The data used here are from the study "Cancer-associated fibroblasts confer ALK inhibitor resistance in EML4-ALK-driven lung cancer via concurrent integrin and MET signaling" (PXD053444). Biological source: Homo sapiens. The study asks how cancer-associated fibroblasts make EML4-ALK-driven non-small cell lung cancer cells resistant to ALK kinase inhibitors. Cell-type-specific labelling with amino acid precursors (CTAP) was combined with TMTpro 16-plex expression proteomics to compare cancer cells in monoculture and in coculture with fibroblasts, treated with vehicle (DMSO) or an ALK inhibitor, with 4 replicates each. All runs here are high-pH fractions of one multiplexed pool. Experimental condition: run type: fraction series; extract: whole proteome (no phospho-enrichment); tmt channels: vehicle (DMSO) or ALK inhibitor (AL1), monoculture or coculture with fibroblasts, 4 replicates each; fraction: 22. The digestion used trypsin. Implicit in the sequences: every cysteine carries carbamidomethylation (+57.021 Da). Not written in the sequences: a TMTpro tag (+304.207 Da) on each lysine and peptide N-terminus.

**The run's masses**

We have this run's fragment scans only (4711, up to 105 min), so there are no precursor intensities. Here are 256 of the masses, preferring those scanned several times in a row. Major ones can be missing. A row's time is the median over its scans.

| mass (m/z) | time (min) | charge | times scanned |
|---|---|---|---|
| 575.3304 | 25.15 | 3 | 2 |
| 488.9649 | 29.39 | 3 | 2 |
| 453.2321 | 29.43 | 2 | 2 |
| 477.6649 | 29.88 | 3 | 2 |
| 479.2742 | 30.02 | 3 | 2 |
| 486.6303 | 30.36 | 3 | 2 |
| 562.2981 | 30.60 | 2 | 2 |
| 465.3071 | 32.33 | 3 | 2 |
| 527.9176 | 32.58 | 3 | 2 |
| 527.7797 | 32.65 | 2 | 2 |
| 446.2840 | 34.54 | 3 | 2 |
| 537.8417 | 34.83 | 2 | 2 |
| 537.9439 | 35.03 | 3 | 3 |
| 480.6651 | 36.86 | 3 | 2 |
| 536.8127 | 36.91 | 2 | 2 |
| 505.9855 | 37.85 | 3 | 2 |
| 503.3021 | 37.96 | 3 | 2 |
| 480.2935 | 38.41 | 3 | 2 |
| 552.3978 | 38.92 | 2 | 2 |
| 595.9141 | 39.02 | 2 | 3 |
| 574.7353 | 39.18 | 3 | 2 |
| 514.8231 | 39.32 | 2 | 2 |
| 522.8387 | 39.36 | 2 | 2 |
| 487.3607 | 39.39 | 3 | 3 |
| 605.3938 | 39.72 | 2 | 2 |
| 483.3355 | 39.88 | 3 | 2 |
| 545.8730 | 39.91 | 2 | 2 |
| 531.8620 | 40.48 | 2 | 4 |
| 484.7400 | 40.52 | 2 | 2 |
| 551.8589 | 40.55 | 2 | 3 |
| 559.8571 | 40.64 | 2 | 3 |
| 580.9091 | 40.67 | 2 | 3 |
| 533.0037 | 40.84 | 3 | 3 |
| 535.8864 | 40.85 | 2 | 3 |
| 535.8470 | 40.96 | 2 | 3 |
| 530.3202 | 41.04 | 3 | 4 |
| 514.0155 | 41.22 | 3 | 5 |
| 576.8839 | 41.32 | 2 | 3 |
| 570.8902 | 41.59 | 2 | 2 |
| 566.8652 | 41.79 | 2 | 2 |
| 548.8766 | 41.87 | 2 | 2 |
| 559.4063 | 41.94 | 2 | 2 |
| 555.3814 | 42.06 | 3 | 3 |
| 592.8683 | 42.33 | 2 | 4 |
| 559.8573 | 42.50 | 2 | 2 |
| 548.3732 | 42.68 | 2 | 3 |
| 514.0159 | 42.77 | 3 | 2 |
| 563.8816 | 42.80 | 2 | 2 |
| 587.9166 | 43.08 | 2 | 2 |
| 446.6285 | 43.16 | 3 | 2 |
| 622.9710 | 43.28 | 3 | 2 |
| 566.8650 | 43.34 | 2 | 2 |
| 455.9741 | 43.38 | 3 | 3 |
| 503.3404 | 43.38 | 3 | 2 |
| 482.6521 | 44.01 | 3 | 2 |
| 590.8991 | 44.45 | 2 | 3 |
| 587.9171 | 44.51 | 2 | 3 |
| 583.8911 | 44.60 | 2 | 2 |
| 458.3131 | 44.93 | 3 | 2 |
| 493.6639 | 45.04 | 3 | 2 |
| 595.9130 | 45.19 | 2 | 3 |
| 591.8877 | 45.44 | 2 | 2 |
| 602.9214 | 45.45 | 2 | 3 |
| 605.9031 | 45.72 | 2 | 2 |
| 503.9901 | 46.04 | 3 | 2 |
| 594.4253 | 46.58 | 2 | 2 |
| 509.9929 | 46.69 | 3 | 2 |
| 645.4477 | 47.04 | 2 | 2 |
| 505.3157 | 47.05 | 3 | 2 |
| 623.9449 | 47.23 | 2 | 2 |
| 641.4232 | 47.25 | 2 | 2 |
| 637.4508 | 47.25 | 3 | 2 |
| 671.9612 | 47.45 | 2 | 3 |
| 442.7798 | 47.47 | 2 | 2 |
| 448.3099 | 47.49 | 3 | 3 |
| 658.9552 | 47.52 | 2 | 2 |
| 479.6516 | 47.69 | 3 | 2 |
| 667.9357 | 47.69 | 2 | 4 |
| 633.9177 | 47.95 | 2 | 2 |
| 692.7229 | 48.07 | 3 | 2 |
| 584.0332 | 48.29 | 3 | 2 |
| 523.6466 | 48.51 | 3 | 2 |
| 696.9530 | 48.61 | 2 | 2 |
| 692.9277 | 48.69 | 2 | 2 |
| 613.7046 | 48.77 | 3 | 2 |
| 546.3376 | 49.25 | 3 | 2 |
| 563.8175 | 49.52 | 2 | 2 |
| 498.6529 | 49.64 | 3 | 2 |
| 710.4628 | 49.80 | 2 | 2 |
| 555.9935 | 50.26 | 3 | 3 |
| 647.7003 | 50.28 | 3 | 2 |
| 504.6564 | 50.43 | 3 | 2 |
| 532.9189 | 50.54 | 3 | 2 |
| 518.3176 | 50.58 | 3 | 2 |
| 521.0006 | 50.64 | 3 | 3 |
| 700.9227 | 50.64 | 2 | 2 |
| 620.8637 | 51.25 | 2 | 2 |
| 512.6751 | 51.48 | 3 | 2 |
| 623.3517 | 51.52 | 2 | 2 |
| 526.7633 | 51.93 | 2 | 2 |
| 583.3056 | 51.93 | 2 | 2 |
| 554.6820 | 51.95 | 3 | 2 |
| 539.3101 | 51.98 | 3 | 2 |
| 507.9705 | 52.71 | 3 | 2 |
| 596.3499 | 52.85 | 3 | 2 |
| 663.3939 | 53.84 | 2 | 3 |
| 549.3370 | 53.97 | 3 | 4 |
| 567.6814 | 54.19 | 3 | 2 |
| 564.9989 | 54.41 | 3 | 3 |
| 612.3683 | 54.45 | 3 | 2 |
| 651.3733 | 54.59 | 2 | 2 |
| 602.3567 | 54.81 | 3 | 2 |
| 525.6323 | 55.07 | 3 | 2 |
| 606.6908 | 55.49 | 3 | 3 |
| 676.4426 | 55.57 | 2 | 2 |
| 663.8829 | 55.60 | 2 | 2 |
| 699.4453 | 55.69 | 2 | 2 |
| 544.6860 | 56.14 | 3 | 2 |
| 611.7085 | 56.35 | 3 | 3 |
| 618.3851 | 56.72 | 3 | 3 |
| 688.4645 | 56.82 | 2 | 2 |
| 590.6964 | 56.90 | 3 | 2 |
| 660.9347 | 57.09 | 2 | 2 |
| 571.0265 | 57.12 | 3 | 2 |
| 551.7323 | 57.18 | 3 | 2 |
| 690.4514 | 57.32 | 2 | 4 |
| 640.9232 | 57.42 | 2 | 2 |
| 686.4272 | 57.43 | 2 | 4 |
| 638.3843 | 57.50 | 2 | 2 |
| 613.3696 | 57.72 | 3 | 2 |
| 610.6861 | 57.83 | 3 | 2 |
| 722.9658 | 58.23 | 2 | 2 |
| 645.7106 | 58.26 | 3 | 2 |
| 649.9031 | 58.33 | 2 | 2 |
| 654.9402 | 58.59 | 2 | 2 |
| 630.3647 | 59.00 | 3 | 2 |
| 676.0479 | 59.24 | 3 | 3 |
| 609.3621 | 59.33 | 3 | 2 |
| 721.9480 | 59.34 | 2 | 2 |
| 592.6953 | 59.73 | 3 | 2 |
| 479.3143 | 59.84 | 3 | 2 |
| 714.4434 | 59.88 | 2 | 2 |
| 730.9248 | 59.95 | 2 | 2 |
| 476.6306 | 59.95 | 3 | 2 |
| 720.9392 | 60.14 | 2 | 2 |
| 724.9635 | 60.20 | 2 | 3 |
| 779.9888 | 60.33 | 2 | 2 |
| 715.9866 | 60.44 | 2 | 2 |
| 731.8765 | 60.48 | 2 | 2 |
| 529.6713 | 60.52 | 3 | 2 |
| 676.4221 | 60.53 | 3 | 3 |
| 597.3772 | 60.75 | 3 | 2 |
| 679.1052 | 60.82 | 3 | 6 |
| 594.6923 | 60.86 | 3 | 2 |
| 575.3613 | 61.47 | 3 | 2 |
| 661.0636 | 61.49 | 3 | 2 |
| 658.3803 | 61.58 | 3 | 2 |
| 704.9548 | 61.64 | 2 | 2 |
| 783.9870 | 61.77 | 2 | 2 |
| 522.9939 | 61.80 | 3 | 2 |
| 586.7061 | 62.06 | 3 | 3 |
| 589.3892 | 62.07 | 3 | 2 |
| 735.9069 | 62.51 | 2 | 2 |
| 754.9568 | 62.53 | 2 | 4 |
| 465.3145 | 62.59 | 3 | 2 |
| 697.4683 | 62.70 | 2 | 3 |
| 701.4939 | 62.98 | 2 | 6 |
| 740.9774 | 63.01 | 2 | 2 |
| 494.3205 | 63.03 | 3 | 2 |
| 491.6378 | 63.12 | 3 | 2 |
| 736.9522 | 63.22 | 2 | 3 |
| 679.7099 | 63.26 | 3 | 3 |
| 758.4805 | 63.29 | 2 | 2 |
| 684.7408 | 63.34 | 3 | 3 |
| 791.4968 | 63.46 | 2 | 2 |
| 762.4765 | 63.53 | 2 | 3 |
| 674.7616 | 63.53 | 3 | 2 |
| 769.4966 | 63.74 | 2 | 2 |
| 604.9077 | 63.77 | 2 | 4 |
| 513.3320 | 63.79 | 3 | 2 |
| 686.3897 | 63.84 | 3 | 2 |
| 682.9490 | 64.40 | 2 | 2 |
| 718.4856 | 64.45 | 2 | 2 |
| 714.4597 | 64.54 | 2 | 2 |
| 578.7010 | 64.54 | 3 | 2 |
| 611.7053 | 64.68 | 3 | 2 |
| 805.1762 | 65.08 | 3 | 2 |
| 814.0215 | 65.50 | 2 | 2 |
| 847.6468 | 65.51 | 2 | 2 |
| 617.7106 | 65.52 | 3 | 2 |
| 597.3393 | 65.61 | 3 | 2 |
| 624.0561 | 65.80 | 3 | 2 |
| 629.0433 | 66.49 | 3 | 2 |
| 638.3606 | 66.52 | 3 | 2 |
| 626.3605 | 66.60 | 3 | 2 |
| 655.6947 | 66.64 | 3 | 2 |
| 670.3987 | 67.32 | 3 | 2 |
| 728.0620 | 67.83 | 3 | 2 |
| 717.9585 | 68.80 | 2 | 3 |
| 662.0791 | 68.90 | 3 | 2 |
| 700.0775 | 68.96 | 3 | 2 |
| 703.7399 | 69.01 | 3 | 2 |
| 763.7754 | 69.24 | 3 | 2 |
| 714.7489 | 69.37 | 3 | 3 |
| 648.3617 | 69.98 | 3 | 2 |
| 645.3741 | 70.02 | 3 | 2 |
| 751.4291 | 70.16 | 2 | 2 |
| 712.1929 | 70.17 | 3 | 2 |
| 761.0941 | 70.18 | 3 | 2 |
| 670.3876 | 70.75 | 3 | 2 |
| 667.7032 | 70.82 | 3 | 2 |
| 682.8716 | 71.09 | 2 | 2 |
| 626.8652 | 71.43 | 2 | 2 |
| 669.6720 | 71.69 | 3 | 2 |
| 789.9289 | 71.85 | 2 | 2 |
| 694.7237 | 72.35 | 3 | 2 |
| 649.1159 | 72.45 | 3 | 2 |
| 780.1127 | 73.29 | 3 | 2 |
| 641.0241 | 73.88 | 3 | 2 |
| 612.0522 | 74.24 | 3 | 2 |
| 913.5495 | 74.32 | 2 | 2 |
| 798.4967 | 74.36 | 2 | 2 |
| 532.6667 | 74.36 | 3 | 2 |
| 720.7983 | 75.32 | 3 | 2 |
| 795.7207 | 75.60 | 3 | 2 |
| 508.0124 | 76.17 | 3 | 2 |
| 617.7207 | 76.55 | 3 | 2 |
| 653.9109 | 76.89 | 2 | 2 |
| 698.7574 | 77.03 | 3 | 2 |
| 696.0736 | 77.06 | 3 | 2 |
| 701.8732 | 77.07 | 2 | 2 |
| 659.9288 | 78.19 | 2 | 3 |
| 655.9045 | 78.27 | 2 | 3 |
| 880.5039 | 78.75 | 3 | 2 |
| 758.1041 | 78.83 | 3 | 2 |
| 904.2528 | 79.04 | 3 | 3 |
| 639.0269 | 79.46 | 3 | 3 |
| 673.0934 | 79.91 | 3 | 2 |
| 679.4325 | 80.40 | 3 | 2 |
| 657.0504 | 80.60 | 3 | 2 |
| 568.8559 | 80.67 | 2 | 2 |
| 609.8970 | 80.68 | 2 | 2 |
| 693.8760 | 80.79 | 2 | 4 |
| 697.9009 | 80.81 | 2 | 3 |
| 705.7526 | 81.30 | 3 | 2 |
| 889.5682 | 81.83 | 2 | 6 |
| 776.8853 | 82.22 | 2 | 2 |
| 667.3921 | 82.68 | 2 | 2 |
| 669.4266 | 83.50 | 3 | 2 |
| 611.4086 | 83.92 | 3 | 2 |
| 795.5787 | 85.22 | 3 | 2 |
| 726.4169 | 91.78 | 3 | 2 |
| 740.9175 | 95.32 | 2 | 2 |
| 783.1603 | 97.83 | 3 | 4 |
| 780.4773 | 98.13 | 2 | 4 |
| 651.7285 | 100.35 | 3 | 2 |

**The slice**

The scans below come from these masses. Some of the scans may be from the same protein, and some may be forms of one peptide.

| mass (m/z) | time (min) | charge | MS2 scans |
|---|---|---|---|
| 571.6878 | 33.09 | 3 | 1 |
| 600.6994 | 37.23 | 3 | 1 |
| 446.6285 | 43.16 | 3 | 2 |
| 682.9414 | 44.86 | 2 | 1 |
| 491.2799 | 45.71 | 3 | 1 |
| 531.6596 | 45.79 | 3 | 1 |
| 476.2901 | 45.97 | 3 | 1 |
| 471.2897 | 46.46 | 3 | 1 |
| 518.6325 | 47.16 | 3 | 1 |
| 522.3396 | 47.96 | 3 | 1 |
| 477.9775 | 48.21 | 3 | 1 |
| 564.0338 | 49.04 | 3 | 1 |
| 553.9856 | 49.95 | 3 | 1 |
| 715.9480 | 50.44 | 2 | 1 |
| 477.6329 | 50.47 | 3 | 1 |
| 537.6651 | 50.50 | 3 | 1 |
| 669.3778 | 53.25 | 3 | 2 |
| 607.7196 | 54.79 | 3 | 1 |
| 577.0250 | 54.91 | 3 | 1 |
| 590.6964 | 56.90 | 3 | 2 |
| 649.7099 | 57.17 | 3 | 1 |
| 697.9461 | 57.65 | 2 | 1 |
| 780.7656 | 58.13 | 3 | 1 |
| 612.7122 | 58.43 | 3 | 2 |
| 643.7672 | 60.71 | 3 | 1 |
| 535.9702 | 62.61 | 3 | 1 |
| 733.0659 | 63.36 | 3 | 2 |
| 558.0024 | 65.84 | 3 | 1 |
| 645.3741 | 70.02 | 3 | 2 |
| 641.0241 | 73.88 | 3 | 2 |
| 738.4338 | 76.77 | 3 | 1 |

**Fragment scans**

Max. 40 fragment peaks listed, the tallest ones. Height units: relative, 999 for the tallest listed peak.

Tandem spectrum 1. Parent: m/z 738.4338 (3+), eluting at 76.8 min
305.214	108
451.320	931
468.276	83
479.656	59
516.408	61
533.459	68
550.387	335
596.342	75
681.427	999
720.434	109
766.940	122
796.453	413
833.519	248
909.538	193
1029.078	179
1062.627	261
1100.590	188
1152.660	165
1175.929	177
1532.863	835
Marked peaks:
m/z 451.32: y1 +K
m/z 550.39: y2 +V
m/z 681.43: y3 +M
m/z 796.45: y4 +D
m/z 909.54: y5 +I
m/z 468.28: b1 +Y
m/z 1062.63: b6
m/z 596.34: b7++ +E
m/z 1532.86: b10 +IID
m/z 766.94: b10++
m/z 720.43: b3-NH3
m/z 833.52: b4-NH3
m/z 305.21: cleaved tag
Potential peptides: {"YLRIPDEIIDMVK": "confident, 99%"}
Source protein: U6 snRNA-associated Sm-like protein LSm4 (LSM4, Q9Y4Z0)

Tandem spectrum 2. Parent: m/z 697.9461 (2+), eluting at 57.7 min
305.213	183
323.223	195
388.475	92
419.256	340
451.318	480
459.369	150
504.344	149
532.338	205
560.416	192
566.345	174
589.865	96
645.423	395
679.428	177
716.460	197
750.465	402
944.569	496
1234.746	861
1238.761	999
Marked peaks:
m/z 451.32: y1 +K
m/z 566.35: y2 +D
m/z 679.43: y3 +L
m/z 750.47: y4 +A
m/z 419.26: b1 +N
m/z 532.34: b2 +L
m/z 645.42: b3 +L
m/z 716.46: b4 +A
m/z 944.57: b6 +LD
m/z 504.34: a2
m/z 305.21: cleaved tag
Potential peptides: {"NLLALDK": "confident, 99%"}
Source protein: Myoferlin (MYOF, Q9NZM1)

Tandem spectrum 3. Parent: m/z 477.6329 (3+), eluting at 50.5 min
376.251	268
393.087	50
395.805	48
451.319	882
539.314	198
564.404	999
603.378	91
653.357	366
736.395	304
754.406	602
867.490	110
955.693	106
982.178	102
Marked peaks:
m/z 451.32: y1 +K
m/z 564.40: y2 +I
m/z 376.25: b1 +A
m/z 539.31: b2 +Y
m/z 653.36: b3 +N
m/z 754.41: b4 +T
m/z 867.49: b5 +L
m/z 736.40: b4-H2O
Potential peptides: {"AYNTLIK": "confident, 98%"}
Source protein: Carnitine O-acetyltransferase (CRAT, P43155)

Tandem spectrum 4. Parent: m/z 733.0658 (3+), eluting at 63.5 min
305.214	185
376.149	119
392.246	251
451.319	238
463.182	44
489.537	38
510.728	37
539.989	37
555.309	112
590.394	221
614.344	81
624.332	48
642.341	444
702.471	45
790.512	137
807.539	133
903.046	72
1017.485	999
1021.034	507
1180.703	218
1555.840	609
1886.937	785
Marked peaks:
m/z 451.32: y1 +K
m/z 807.54: y4 +SIR
m/z 1180.70: y7 +MLE
m/z 1555.84: y10 +PYD
m/z 392.25: b1 +S
m/z 555.31: b2 +Y
m/z 642.34: b3 +S
m/z 1017.49: b6 +PYD
m/z 590.39: y2-NH3
m/z 790.51: y4-NH3
m/z 624.33: b3-H2O
m/z 614.34: a3
m/z 376.15: internal PYD
m/z 463.18: internal SPYD
m/z 305.21: cleaved tag
Potential peptides: {"SYSPYDMLESIRK": "confident, 99%"}
Source protein: Annexin A2 (ANXA2, P07355) (or a close relative)

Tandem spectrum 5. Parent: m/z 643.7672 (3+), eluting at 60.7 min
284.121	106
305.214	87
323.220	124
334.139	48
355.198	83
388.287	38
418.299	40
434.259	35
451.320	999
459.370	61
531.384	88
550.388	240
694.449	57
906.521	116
Marked peaks:
m/z 451.32: y1 +K
m/z 550.39: y2 +V
m/z 418.30: b1 +I
m/z 531.38: b2 +I
m/z 694.45: b3 +Y
m/z 305.21: cleaved tag
Potential peptides: {"IIYRKPVK": "possible, 50%", "LIM[Oxidation]KRIVK": "unlikely, 35%"}
Another sequence also explains some of the peaks.
Source protein: Uncharacterized protein KIAA1143 (KIAA1143, Q96AT1), if the peptide is right

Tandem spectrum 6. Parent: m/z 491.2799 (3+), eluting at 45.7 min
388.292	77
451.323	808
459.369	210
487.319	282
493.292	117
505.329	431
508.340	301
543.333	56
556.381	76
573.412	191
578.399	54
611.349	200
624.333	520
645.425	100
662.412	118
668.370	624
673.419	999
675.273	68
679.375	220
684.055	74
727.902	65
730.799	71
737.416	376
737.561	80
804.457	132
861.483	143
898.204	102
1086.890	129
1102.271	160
Marked peaks:
m/z 451.32: y1 +K
m/z 611.35: y2 +C
m/z 668.37: y3 +G
m/z 505.33: b2 +LS
m/z 673.42: b4 +PA
m/z 804.46: b5 +M
m/z 861.48: b6 +G
m/z 487.32: b2-H2O
m/z 645.43: a4
Potential peptides: {"LSPAMGCK": "confident, 99%"}
Source protein: Fibronectin type-III domain-containing protein 3A (FNDC3A, Q9Y2H6)

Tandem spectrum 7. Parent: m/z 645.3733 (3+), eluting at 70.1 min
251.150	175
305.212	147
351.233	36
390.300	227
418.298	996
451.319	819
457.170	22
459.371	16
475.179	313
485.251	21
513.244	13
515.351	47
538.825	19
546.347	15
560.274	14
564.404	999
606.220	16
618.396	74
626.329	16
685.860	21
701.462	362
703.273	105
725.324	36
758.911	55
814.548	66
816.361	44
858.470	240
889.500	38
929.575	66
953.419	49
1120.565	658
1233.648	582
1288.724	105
Marked peaks:
m/z 451.32: y1 +K
m/z 564.40: y2 +L
m/z 701.46: y3 +H
m/z 351.23: y3++
m/z 814.55: y4 +L
m/z 929.58: y5 +D
m/z 538.83: y6++ +F
m/z 1288.72: y8 +PD
m/z 758.91: y10++ +PM
m/z 418.30: b1 +I
m/z 515.35: b2 +P
m/z 858.47: b5 +MPD
m/z 1120.57: b7 +FD
m/z 1233.65: b8 +L
m/z 685.86: b9++ +H
m/z 390.30: a1
m/z 618.40: a3
m/z 251.15: internal LH
m/z 475.18: internal PDFD
m/z 513.24: internal FDLH
m/z 703.27: internal PMPDFD
m/z 725.32: internal PDFDLH
m/z 305.21: cleaved tag
Potential peptides: {"IPMPDFDLHLK": "confident, 99%"}
Source protein: Neuroblast differentiation-associated protein AHNAK (AHNAK, Q09666)

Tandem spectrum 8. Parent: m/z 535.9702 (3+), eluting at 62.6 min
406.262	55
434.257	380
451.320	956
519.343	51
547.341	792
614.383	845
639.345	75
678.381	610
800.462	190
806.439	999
Marked peaks:
m/z 451.32: y1 +K
m/z 614.38: y2 +Y
m/z 800.46: y3 +W
m/z 434.26: b1 +E
m/z 547.34: b2 +L
m/z 678.38: b3 +M
m/z 806.44: b4 +Q
m/z 406.26: a1
m/z 519.34: a2
Potential peptides: {"ELMQWYK": "confident, 99%"}
Source protein: Serine/threonine-protein phosphatase 5 (PPP5C, P53041)

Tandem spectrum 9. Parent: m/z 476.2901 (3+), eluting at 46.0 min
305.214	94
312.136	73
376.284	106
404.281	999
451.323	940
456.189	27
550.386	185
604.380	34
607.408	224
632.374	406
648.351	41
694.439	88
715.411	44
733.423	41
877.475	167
Marked peaks:
m/z 451.32: y1 +K
m/z 550.39: y2 +V
m/z 607.41: y3 +G
m/z 694.44: y4 +S
m/z 404.28: b1 +V
m/z 632.37: b3 +PM
m/z 733.42: b4 +T
m/z 877.48: b6 +SG
m/z 715.41: b4-H2O
m/z 376.28: a1
m/z 604.38: a3
m/z 305.21: cleaved tag
Potential peptides: {"VPMTSGVK": "confident, 99%"}
Source protein: Sarcoplasmic/endoplasmic reticulum calcium ATPase 2 (ATP2A2, P16615)

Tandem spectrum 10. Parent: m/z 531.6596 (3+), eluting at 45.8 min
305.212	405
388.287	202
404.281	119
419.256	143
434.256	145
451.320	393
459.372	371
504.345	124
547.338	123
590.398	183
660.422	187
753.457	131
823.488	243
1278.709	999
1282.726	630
Marked peaks:
m/z 451.32: y1 +K
m/z 434.26: b1 +E
m/z 547.34: b2 +I
m/z 660.42: b3 +L
m/z 823.49: b4 +Y
m/z 590.40: y2-NH3
m/z 753.46: y3-NH3
m/z 305.21: cleaved tag
Potential peptides: {"EILYYRK": "confident, 99%"}
Source protein: SWI/SNF-related matrix-associated actin-dependent regulator of chromatin subfamily A member 1 (SMARCA1, P28370)

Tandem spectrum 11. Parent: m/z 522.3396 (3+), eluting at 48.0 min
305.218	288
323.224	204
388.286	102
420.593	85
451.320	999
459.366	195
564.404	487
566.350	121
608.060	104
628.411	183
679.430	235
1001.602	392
Marked peaks:
m/z 451.32: y1 +K
m/z 564.40: y2 +L
m/z 679.43: y3 +D
m/z 323.22: b3++ +RLA
m/z 1001.60: b6 +IQD
m/z 628.41: b3-NH3
Potential peptides: {"RLAIQDLK": "confident, 98%"}
Source protein: Integrator complex subunit 7 (INTS7, Q9NVH2)

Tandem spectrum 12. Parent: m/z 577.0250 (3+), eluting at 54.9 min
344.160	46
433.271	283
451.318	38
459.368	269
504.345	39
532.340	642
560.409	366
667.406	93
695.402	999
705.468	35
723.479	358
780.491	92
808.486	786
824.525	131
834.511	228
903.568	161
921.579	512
Marked peaks:
m/z 695.40: y5
m/z 532.34: b2 +NI
m/z 808.49: b4 +LY
m/z 921.58: b5 +L
m/z 903.57: b5-H2O
m/z 504.35: a2
m/z 780.49: a4
Potential peptides: {"NILYLLHQRVR": "unlikely, 35%"}
Source protein: Peroxisomal membrane protein PMP34 (SLC25A17, O43808), if the peptide is right

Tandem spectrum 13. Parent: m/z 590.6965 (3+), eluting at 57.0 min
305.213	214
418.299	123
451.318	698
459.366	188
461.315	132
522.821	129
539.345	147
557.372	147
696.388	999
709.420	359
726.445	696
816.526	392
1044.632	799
Marked peaks:
m/z 451.32: y1 +K
m/z 726.45: y3 +QF
m/z 461.32: b1 +R
m/z 816.53: b4 +ILE
m/z 1044.63: b6 +LD
m/z 522.82: b6++
m/z 709.42: y3-NH3
m/z 557.37: b2-NH3
m/z 305.21: cleaved tag
Potential peptides: {"RILELDQFK": "confident, 98%"}
Source protein: X-ray repair cross-complementing protein 6 (XRCC6, P12956)

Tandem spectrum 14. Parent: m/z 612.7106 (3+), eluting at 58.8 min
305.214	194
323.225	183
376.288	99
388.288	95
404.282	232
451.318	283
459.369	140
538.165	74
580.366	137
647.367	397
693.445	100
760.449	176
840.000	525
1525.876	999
Marked peaks:
m/z 451.32: y1 +K
m/z 580.37: y2 +E
m/z 693.45: y3 +L
m/z 404.28: b1 +V
m/z 647.37: b3 +NE
m/z 760.45: b4 +I
m/z 376.29: a1
m/z 305.21: cleaved tag
Potential peptides: {"VNEILNRLEK": "probable, 95%"}
Source protein: Coiled-coil domain-containing protein 25 (CCDC25, Q86WR0)

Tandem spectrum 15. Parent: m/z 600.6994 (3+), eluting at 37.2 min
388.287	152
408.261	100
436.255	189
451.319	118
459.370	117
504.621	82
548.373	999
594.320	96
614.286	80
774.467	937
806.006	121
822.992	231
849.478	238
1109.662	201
Marked peaks:
m/z 451.32: y1 +K
m/z 548.37: y2 +P
m/z 774.47: y4 +PE
m/z 436.26: b1 +M
m/z 594.32: b3 +TG
m/z 408.26: a1
Potential peptides: {"MTGKPEPK": "confident, 99%"}
Source protein: 5'-nucleotidase domain-containing protein 1 (NT5DC1, Q5TFE4)

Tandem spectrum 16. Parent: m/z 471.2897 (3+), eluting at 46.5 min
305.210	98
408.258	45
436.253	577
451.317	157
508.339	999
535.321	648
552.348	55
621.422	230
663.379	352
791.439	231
Marked peaks:
m/z 451.32: y1 +K
m/z 508.34: y2 +G
m/z 621.42: y3 +L
m/z 436.25: b1 +M
m/z 535.32: b2 +V
m/z 663.38: b3 +Q
m/z 791.44: b4 +Q
m/z 408.26: a1
Potential peptides: {"MVQQLGK": "confident, 99%"}
Source protein: ATP-binding cassette sub-family C member 4 (ABCC4, O15439)

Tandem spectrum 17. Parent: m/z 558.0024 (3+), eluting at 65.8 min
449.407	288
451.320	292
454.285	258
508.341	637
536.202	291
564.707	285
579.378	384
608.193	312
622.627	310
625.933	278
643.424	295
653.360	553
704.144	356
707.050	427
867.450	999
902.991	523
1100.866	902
Marked peaks:
m/z 451.32: y1 +K
m/z 508.34: y2 +G
m/z 579.38: y3 +A
m/z 653.36: b3 +SFN
m/z 867.45: b5 +VD
Potential peptides: {"SFNVDLLAGK": "confident, 99%"}
Source protein: Galectin-8 (LGALS8, O00214)

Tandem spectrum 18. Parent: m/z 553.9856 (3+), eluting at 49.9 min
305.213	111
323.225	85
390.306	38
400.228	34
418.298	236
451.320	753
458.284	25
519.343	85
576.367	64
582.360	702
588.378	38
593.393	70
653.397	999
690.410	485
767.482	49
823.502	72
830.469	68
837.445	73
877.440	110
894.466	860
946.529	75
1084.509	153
Marked peaks:
m/z 451.32: y1 +K
m/z 582.36: y2 +M
m/z 653.40: y3 +A
m/z 823.50: y5 +GL
m/z 418.30: b1 +I
m/z 519.34: b2 +T
m/z 576.37: b3 +G
m/z 690.41: b4 +N
m/z 837.45: b5 +M[Oxidation]
m/z 894.47: b6 +G
m/z 877.44: b6-NH3
m/z 390.31: a1
m/z 830.47: prec++
m/z 305.21: cleaved tag
Potential peptides: {"ITGNM[Oxidation]GLAMK": "confident, 99%"}
Source protein: Sterol carrier protein 2 (SCP2, P22307)

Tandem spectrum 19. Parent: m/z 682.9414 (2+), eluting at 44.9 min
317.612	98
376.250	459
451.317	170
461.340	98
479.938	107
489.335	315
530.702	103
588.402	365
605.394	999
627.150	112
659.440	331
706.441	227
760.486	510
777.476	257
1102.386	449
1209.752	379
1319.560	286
Marked peaks:
m/z 451.32: y1 +K
m/z 605.39: y3 +PG
m/z 706.44: y4 +T
m/z 777.48: y5 +A
m/z 376.25: b1 +A
m/z 489.34: b2 +L
m/z 588.40: b3 +V
m/z 659.44: b4 +A
m/z 760.49: b5 +T
m/z 461.34: a2
Potential peptides: {"ALVATPGK": "confident, 99%"}
Source protein: Nucleolin (NCL, P19338)

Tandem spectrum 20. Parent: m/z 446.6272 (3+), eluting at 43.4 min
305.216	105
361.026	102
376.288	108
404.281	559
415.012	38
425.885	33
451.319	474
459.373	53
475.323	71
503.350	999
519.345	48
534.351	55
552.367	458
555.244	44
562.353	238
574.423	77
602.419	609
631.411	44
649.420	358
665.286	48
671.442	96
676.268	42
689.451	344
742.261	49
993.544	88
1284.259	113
Marked peaks:
m/z 451.32: y1 +K
m/z 552.37: y2 +T
m/z 649.42: y3 +P
m/z 404.28: b1 +V
m/z 503.35: b2 +V
m/z 602.42: b3 +V
m/z 689.45: b4 +S
m/z 534.35: y2-H2O
m/z 631.41: y3-H2O
m/z 671.44: b4-H2O
m/z 376.29: a1
m/z 574.42: a3
m/z 305.22: cleaved tag
Potential peptides: {"VVVSPTK": "confident, 99%"}
Source protein: Nucleolin (NCL, P19338)

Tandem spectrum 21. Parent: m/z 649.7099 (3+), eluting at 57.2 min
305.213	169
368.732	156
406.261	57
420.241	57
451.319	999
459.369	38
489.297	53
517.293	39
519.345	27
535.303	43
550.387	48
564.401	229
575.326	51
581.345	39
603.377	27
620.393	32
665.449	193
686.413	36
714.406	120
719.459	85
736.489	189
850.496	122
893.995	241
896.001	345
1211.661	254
Marked peaks:
m/z 451.32: y1 +K
m/z 368.73: y3++ +ER
m/z 406.26: b1 +T
m/z 519.35: b2 +L
m/z 620.39: b3 +T
m/z 719.46: b4 +V
m/z 850.50: b5 +M
m/z 1211.66: b8 +FVD
m/z 305.21: cleaved tag
Potential peptides: {"TLTVMFVDERK": "confident, 98%"}
Source protein: Filamin A-interacting protein 1-like (FILIP1L, Q4L180)

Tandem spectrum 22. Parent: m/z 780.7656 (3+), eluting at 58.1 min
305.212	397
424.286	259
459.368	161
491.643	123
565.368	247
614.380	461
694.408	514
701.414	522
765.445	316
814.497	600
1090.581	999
Marked peaks:
m/z 614.38: y2 +YK
m/z 701.41: y3 +S
m/z 814.50: y4 +L
m/z 565.37: b2 +FI
m/z 694.41: b3 +E
m/z 765.45: b4 +A
m/z 424.29: a1
m/z 305.21: cleaved tag
Potential peptides: {"FIEAAQRYNELSYK": "probable, 90%"}
Source protein: COP9 signalosome complex subunit 4 (COPS4, Q9BT78)

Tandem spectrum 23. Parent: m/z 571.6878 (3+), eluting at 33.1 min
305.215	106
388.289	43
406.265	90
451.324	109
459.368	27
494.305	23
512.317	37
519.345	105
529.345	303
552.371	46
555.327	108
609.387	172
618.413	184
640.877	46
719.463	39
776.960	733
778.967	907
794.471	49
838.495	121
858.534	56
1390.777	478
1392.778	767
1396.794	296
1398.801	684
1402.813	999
Marked peaks:
m/z 451.32: y1 +K
m/z 552.37: y2 +T
m/z 609.39: y3 +G
m/z 838.50: y5 +TQ
m/z 406.27: b1 +T
m/z 519.35: b2 +L
m/z 618.41: b3 +V
m/z 719.46: b4 +T
m/z 858.53: b5-NH3
m/z 305.22: cleaved tag
Potential peptides: {"TLVTRTQGTK": "probable, 90%"}
Source protein: Small ribosomal subunit protein eS1 (RPS3A, P61247)

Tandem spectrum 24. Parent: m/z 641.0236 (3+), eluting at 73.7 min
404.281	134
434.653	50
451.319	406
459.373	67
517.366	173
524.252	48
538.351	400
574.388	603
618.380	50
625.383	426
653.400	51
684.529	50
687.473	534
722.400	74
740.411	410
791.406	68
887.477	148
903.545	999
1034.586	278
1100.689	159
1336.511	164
Marked peaks:
m/z 451.32: y1 +K
m/z 538.35: y2 +S
m/z 625.38: y3 +S
m/z 740.41: y4 +D
m/z 887.48: y5 +F
m/z 404.28: b1 +V
m/z 517.37: b2 +L
m/z 574.39: b3 +G
m/z 687.47: b4 +I
m/z 903.55: b6 +TD
m/z 1034.59: b7 +M
m/z 722.40: y4-H2O
Potential peptides: {"VLGITDMFDSSK": "confident, 99%"}
Source protein: Glia-derived nexin (SERPINE2, P07093)

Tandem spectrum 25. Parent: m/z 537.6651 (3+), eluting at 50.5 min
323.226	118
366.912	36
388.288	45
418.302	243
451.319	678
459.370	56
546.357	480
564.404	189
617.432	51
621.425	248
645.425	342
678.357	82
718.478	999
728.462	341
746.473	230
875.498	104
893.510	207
Marked peaks:
m/z 451.32: y1 +K
m/z 564.40: y2 +I
m/z 621.43: y3 +G
m/z 718.48: y4 +P
m/z 418.30: b1 +L
m/z 546.36: b2 +Q
m/z 645.43: b3 +V
m/z 746.47: b4 +T
m/z 893.51: b5 +M[Oxidation]
m/z 728.46: b4-H2O
m/z 875.50: b5-H2O
m/z 617.43: a3
Potential peptides: {"LQVTM[Oxidation]PGIK": "confident, 99%"}
Source protein: Neuroblast differentiation-associated protein AHNAK (AHNAK, Q09666)

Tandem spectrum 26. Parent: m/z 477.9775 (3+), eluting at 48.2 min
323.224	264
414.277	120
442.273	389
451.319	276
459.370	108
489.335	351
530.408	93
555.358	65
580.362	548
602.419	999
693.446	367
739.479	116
Marked peaks:
m/z 451.32: y1 +K
m/z 580.36: y2 +E
m/z 693.45: y3 +I
m/z 489.34: b2 +IA
m/z 602.42: b3 +L
m/z 739.48: b4 +H
Potential peptides: {"IALHIEK": "confident, 98%"}
Source protein: Death-inducer obliterator 1 (DIDO1, Q9BTC0)

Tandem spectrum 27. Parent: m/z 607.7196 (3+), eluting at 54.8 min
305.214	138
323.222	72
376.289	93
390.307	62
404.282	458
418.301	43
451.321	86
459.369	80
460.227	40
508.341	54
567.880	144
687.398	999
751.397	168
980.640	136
Marked peaks:
m/z 451.32: y1 +K
m/z 567.88: y7++
m/z 404.28: b1 +V
m/z 687.40: b4 +PAD
m/z 376.29: a1
m/z 305.21: cleaved tag
Potential peptides: {"VPADIRLTSIK": "probable, 90%"}
Source protein: Sarcoplasmic/endoplasmic reticulum calcium ATPase 2 (ATP2A2, P16615)

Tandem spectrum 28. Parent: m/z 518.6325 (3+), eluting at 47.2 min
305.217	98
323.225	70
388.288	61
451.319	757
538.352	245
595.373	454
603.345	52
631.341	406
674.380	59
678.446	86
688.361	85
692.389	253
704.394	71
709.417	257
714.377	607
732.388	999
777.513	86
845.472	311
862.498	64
Marked peaks:
m/z 451.32: y1 +K
m/z 538.35: y2 +S
m/z 595.37: y3 +G
m/z 709.42: y4 +N
m/z 631.34: b2 +YY
m/z 732.39: b3 +T
m/z 845.47: b4 +L
m/z 692.39: y4-NH3
m/z 714.38: b3-H2O
m/z 603.35: a2
m/z 704.39: a3
m/z 305.22: cleaved tag
Potential peptides: {"YYTLNGSK": "confident, 99%"}
Source protein: Very long-chain specific acyl-CoA dehydrogenase, mitochondrial (ACADVL, P49748)

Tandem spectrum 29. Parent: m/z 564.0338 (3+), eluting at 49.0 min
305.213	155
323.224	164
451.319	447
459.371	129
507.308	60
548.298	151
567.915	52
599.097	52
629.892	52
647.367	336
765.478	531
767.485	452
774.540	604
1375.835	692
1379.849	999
Marked peaks:
m/z 451.32: y1 +K
m/z 774.54: y4 +PIL
m/z 548.30: b2 +EN
m/z 647.37: b3 +V
m/z 507.31: b6++ +IRP
m/z 305.21: cleaved tag
Potential peptides: {"ENVIRPILK": "probable, 95%"}
Source protein: Mitochondrial disaggregase (CLPB, Q9H078)

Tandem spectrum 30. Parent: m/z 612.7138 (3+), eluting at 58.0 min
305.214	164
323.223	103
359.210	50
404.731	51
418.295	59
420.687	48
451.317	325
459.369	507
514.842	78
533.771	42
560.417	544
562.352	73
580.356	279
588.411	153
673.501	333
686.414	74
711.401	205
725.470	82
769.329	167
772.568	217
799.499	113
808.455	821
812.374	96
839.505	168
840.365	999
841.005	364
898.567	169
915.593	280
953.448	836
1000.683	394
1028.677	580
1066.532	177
Marked peaks:
m/z 451.32: y1 +K
m/z 580.36: y2 +E
m/z 711.40: y3 +M
m/z 808.46: y4 +P
m/z 404.73: y4++
m/z 418.30: b1 +L
m/z 915.59: b5
m/z 1028.68: b6 +L
m/z 514.84: b6++
m/z 562.35: y2-H2O
m/z 686.41: b3-NH3
m/z 799.50: b4-NH3
m/z 898.57: b5-NH3
m/z 1000.68: a6
m/z 305.21: cleaved tag
Potential peptides: {"LREIVLPMEK": "confident, 99%"}
Source protein: Rab GTPase-binding effector protein 2 (RABEP2, Q9H5N1)

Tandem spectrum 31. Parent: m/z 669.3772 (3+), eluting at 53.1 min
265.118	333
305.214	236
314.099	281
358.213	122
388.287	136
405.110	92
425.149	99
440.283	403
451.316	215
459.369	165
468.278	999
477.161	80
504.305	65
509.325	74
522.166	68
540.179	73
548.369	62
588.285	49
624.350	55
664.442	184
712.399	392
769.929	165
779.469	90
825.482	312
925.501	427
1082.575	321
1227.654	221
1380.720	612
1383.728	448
Marked peaks:
m/z 451.32: y1 +K
m/z 664.44: y3 +GR
m/z 779.47: y4 +D
m/z 1082.58: y7 +TSD
m/z 769.93: y11++
m/z 468.28: b1 +Y
m/z 712.40: b3 +PF
m/z 825.48: b4 +I
m/z 1227.65: b8
m/z 440.28: a1
m/z 358.21: internal PFI
m/z 305.21: cleaved tag
Potential peptides: {"YPFIVTSDDGRK": "confident, 99%"}
Source protein: 5'-nucleotidase (NT5E, P21589)

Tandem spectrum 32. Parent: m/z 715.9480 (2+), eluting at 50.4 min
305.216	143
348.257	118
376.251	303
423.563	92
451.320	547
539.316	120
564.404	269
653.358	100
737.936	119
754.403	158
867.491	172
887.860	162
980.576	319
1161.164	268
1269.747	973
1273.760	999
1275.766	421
The same neutral mass as scan 3, in a different charge state and at about the same time. The peaks in common include scan 3's b1, b2, b3, b4, b5, y1 and y2.
Marked peaks:
m/z 451.32: y1 +K
m/z 564.40: y2 +I
m/z 376.25: b1 +A
m/z 539.32: b2 +Y
m/z 653.36: b3 +N
m/z 754.40: b4 +T
m/z 867.49: b5 +L
m/z 980.58: b6 +I
m/z 348.26: a1
m/z 305.22: cleaved tag
Potential peptides: {"AYNTLIK": "confident, 98%"}
Source protein: Carnitine O-acetyltransferase (CRAT, P43155)

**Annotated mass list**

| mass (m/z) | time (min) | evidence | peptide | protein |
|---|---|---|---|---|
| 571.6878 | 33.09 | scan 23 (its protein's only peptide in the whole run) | TLVTRTQGTK | RPS3A (rests on one peptide) |
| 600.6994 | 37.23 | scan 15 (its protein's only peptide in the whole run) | MTGKPEPK | NT5DC1 (rests on one peptide) |
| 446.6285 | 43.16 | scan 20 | VVVSPTK | NCL |
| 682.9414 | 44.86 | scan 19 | ALVATPGK | NCL |
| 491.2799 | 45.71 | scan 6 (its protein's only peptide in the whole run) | LSPAMGCK | FNDC3A (rests on one peptide) |
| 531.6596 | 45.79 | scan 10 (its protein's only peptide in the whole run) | EILYYRK | SMARCA1 (rests on one peptide) |
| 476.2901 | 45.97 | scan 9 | VPMTSGVK | ATP2A2 |
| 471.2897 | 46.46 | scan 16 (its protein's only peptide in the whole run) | MVQQLGK | ABCC4 (rests on one peptide) |
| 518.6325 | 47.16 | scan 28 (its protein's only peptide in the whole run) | YYTLNGSK | ACADVL (rests on one peptide) |
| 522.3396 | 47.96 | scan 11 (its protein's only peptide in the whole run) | RLAIQDLK | INTS7 (rests on one peptide) |
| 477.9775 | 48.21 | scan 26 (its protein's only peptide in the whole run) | IALHIEK | DIDO1 (rests on one peptide) |
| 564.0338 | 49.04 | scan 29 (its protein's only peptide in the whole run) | ENVIRPILK | CLPB (rests on one peptide) |
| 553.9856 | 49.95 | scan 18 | ITGNM[Oxidation]GLAMK | SCP2 |
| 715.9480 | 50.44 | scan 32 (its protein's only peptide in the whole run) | AYNTLIK | CRAT (rests on one peptide) |
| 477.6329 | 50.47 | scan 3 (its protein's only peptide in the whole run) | AYNTLIK | CRAT (rests on one peptide) |
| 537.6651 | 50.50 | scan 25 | LQVTM[Oxidation]PGIK | AHNAK |
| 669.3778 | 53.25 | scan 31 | YPFIVTSDDGRK | NT5E |
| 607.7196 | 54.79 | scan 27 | VPADIRLTSIK | ATP2A2 |
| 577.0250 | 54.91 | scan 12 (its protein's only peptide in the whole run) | NILYLLHQRVR (only a guess) | SLC25A17, if the peptide is right (rests on one peptide) |
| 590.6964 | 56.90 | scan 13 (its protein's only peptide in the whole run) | RILELDQFK | XRCC6 (rests on one peptide) |
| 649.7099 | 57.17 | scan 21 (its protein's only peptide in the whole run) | TLTVMFVDERK | FILIP1L (rests on one peptide) |
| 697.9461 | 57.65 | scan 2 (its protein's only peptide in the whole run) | NLLALDK | MYOF (rests on one peptide) |
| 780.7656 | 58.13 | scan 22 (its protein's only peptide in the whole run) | FIEAAQRYNELSYK | COPS4 (rests on one peptide) |
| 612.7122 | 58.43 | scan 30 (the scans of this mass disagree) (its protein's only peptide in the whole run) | LREIVLPMEK | RABEP2 (rests on one peptide) |
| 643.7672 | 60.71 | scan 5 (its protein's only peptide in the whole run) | IIYRKPVK (only a guess) | KIAA1143, if the peptide is right (rests on one peptide) |
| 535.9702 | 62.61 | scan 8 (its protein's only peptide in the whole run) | ELMQWYK | PPP5C (rests on one peptide) |
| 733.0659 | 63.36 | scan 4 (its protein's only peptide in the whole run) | SYSPYDMLESIRK | ANXA2 (or a close relative) (rests on one peptide) |
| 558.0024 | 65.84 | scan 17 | SFNVDLLAGK | LGALS8 |
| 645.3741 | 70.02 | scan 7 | IPMPDFDLHLK | AHNAK |
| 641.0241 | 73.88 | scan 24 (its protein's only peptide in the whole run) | VLGITDMFDSSK | SERPINE2 (rests on one peptide) |
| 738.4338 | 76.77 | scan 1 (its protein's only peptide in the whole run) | YLRIPDEIIDMVK | LSM4 (rests on one peptide) |

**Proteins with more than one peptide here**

- Scans 7 and 25: 2 peptides of Neuroblast differentiation-associated protein AHNAK (AHNAK, Q09666). These scans cover residues 244-252 and 2963-2973 of its 5890 residues.
- Scans 9 and 27: 2 peptides of Sarcoplasmic/endoplasmic reticulum calcium ATPase 2 (ATP2A2, P16615). These scans cover residues 159-169 and 534-541 of its 1042 residues.
- Scans 19 and 20: 2 peptides of Nucleolin (NCL, P19338). These scans cover residues 64-70 and 117-124 of its 710 residues.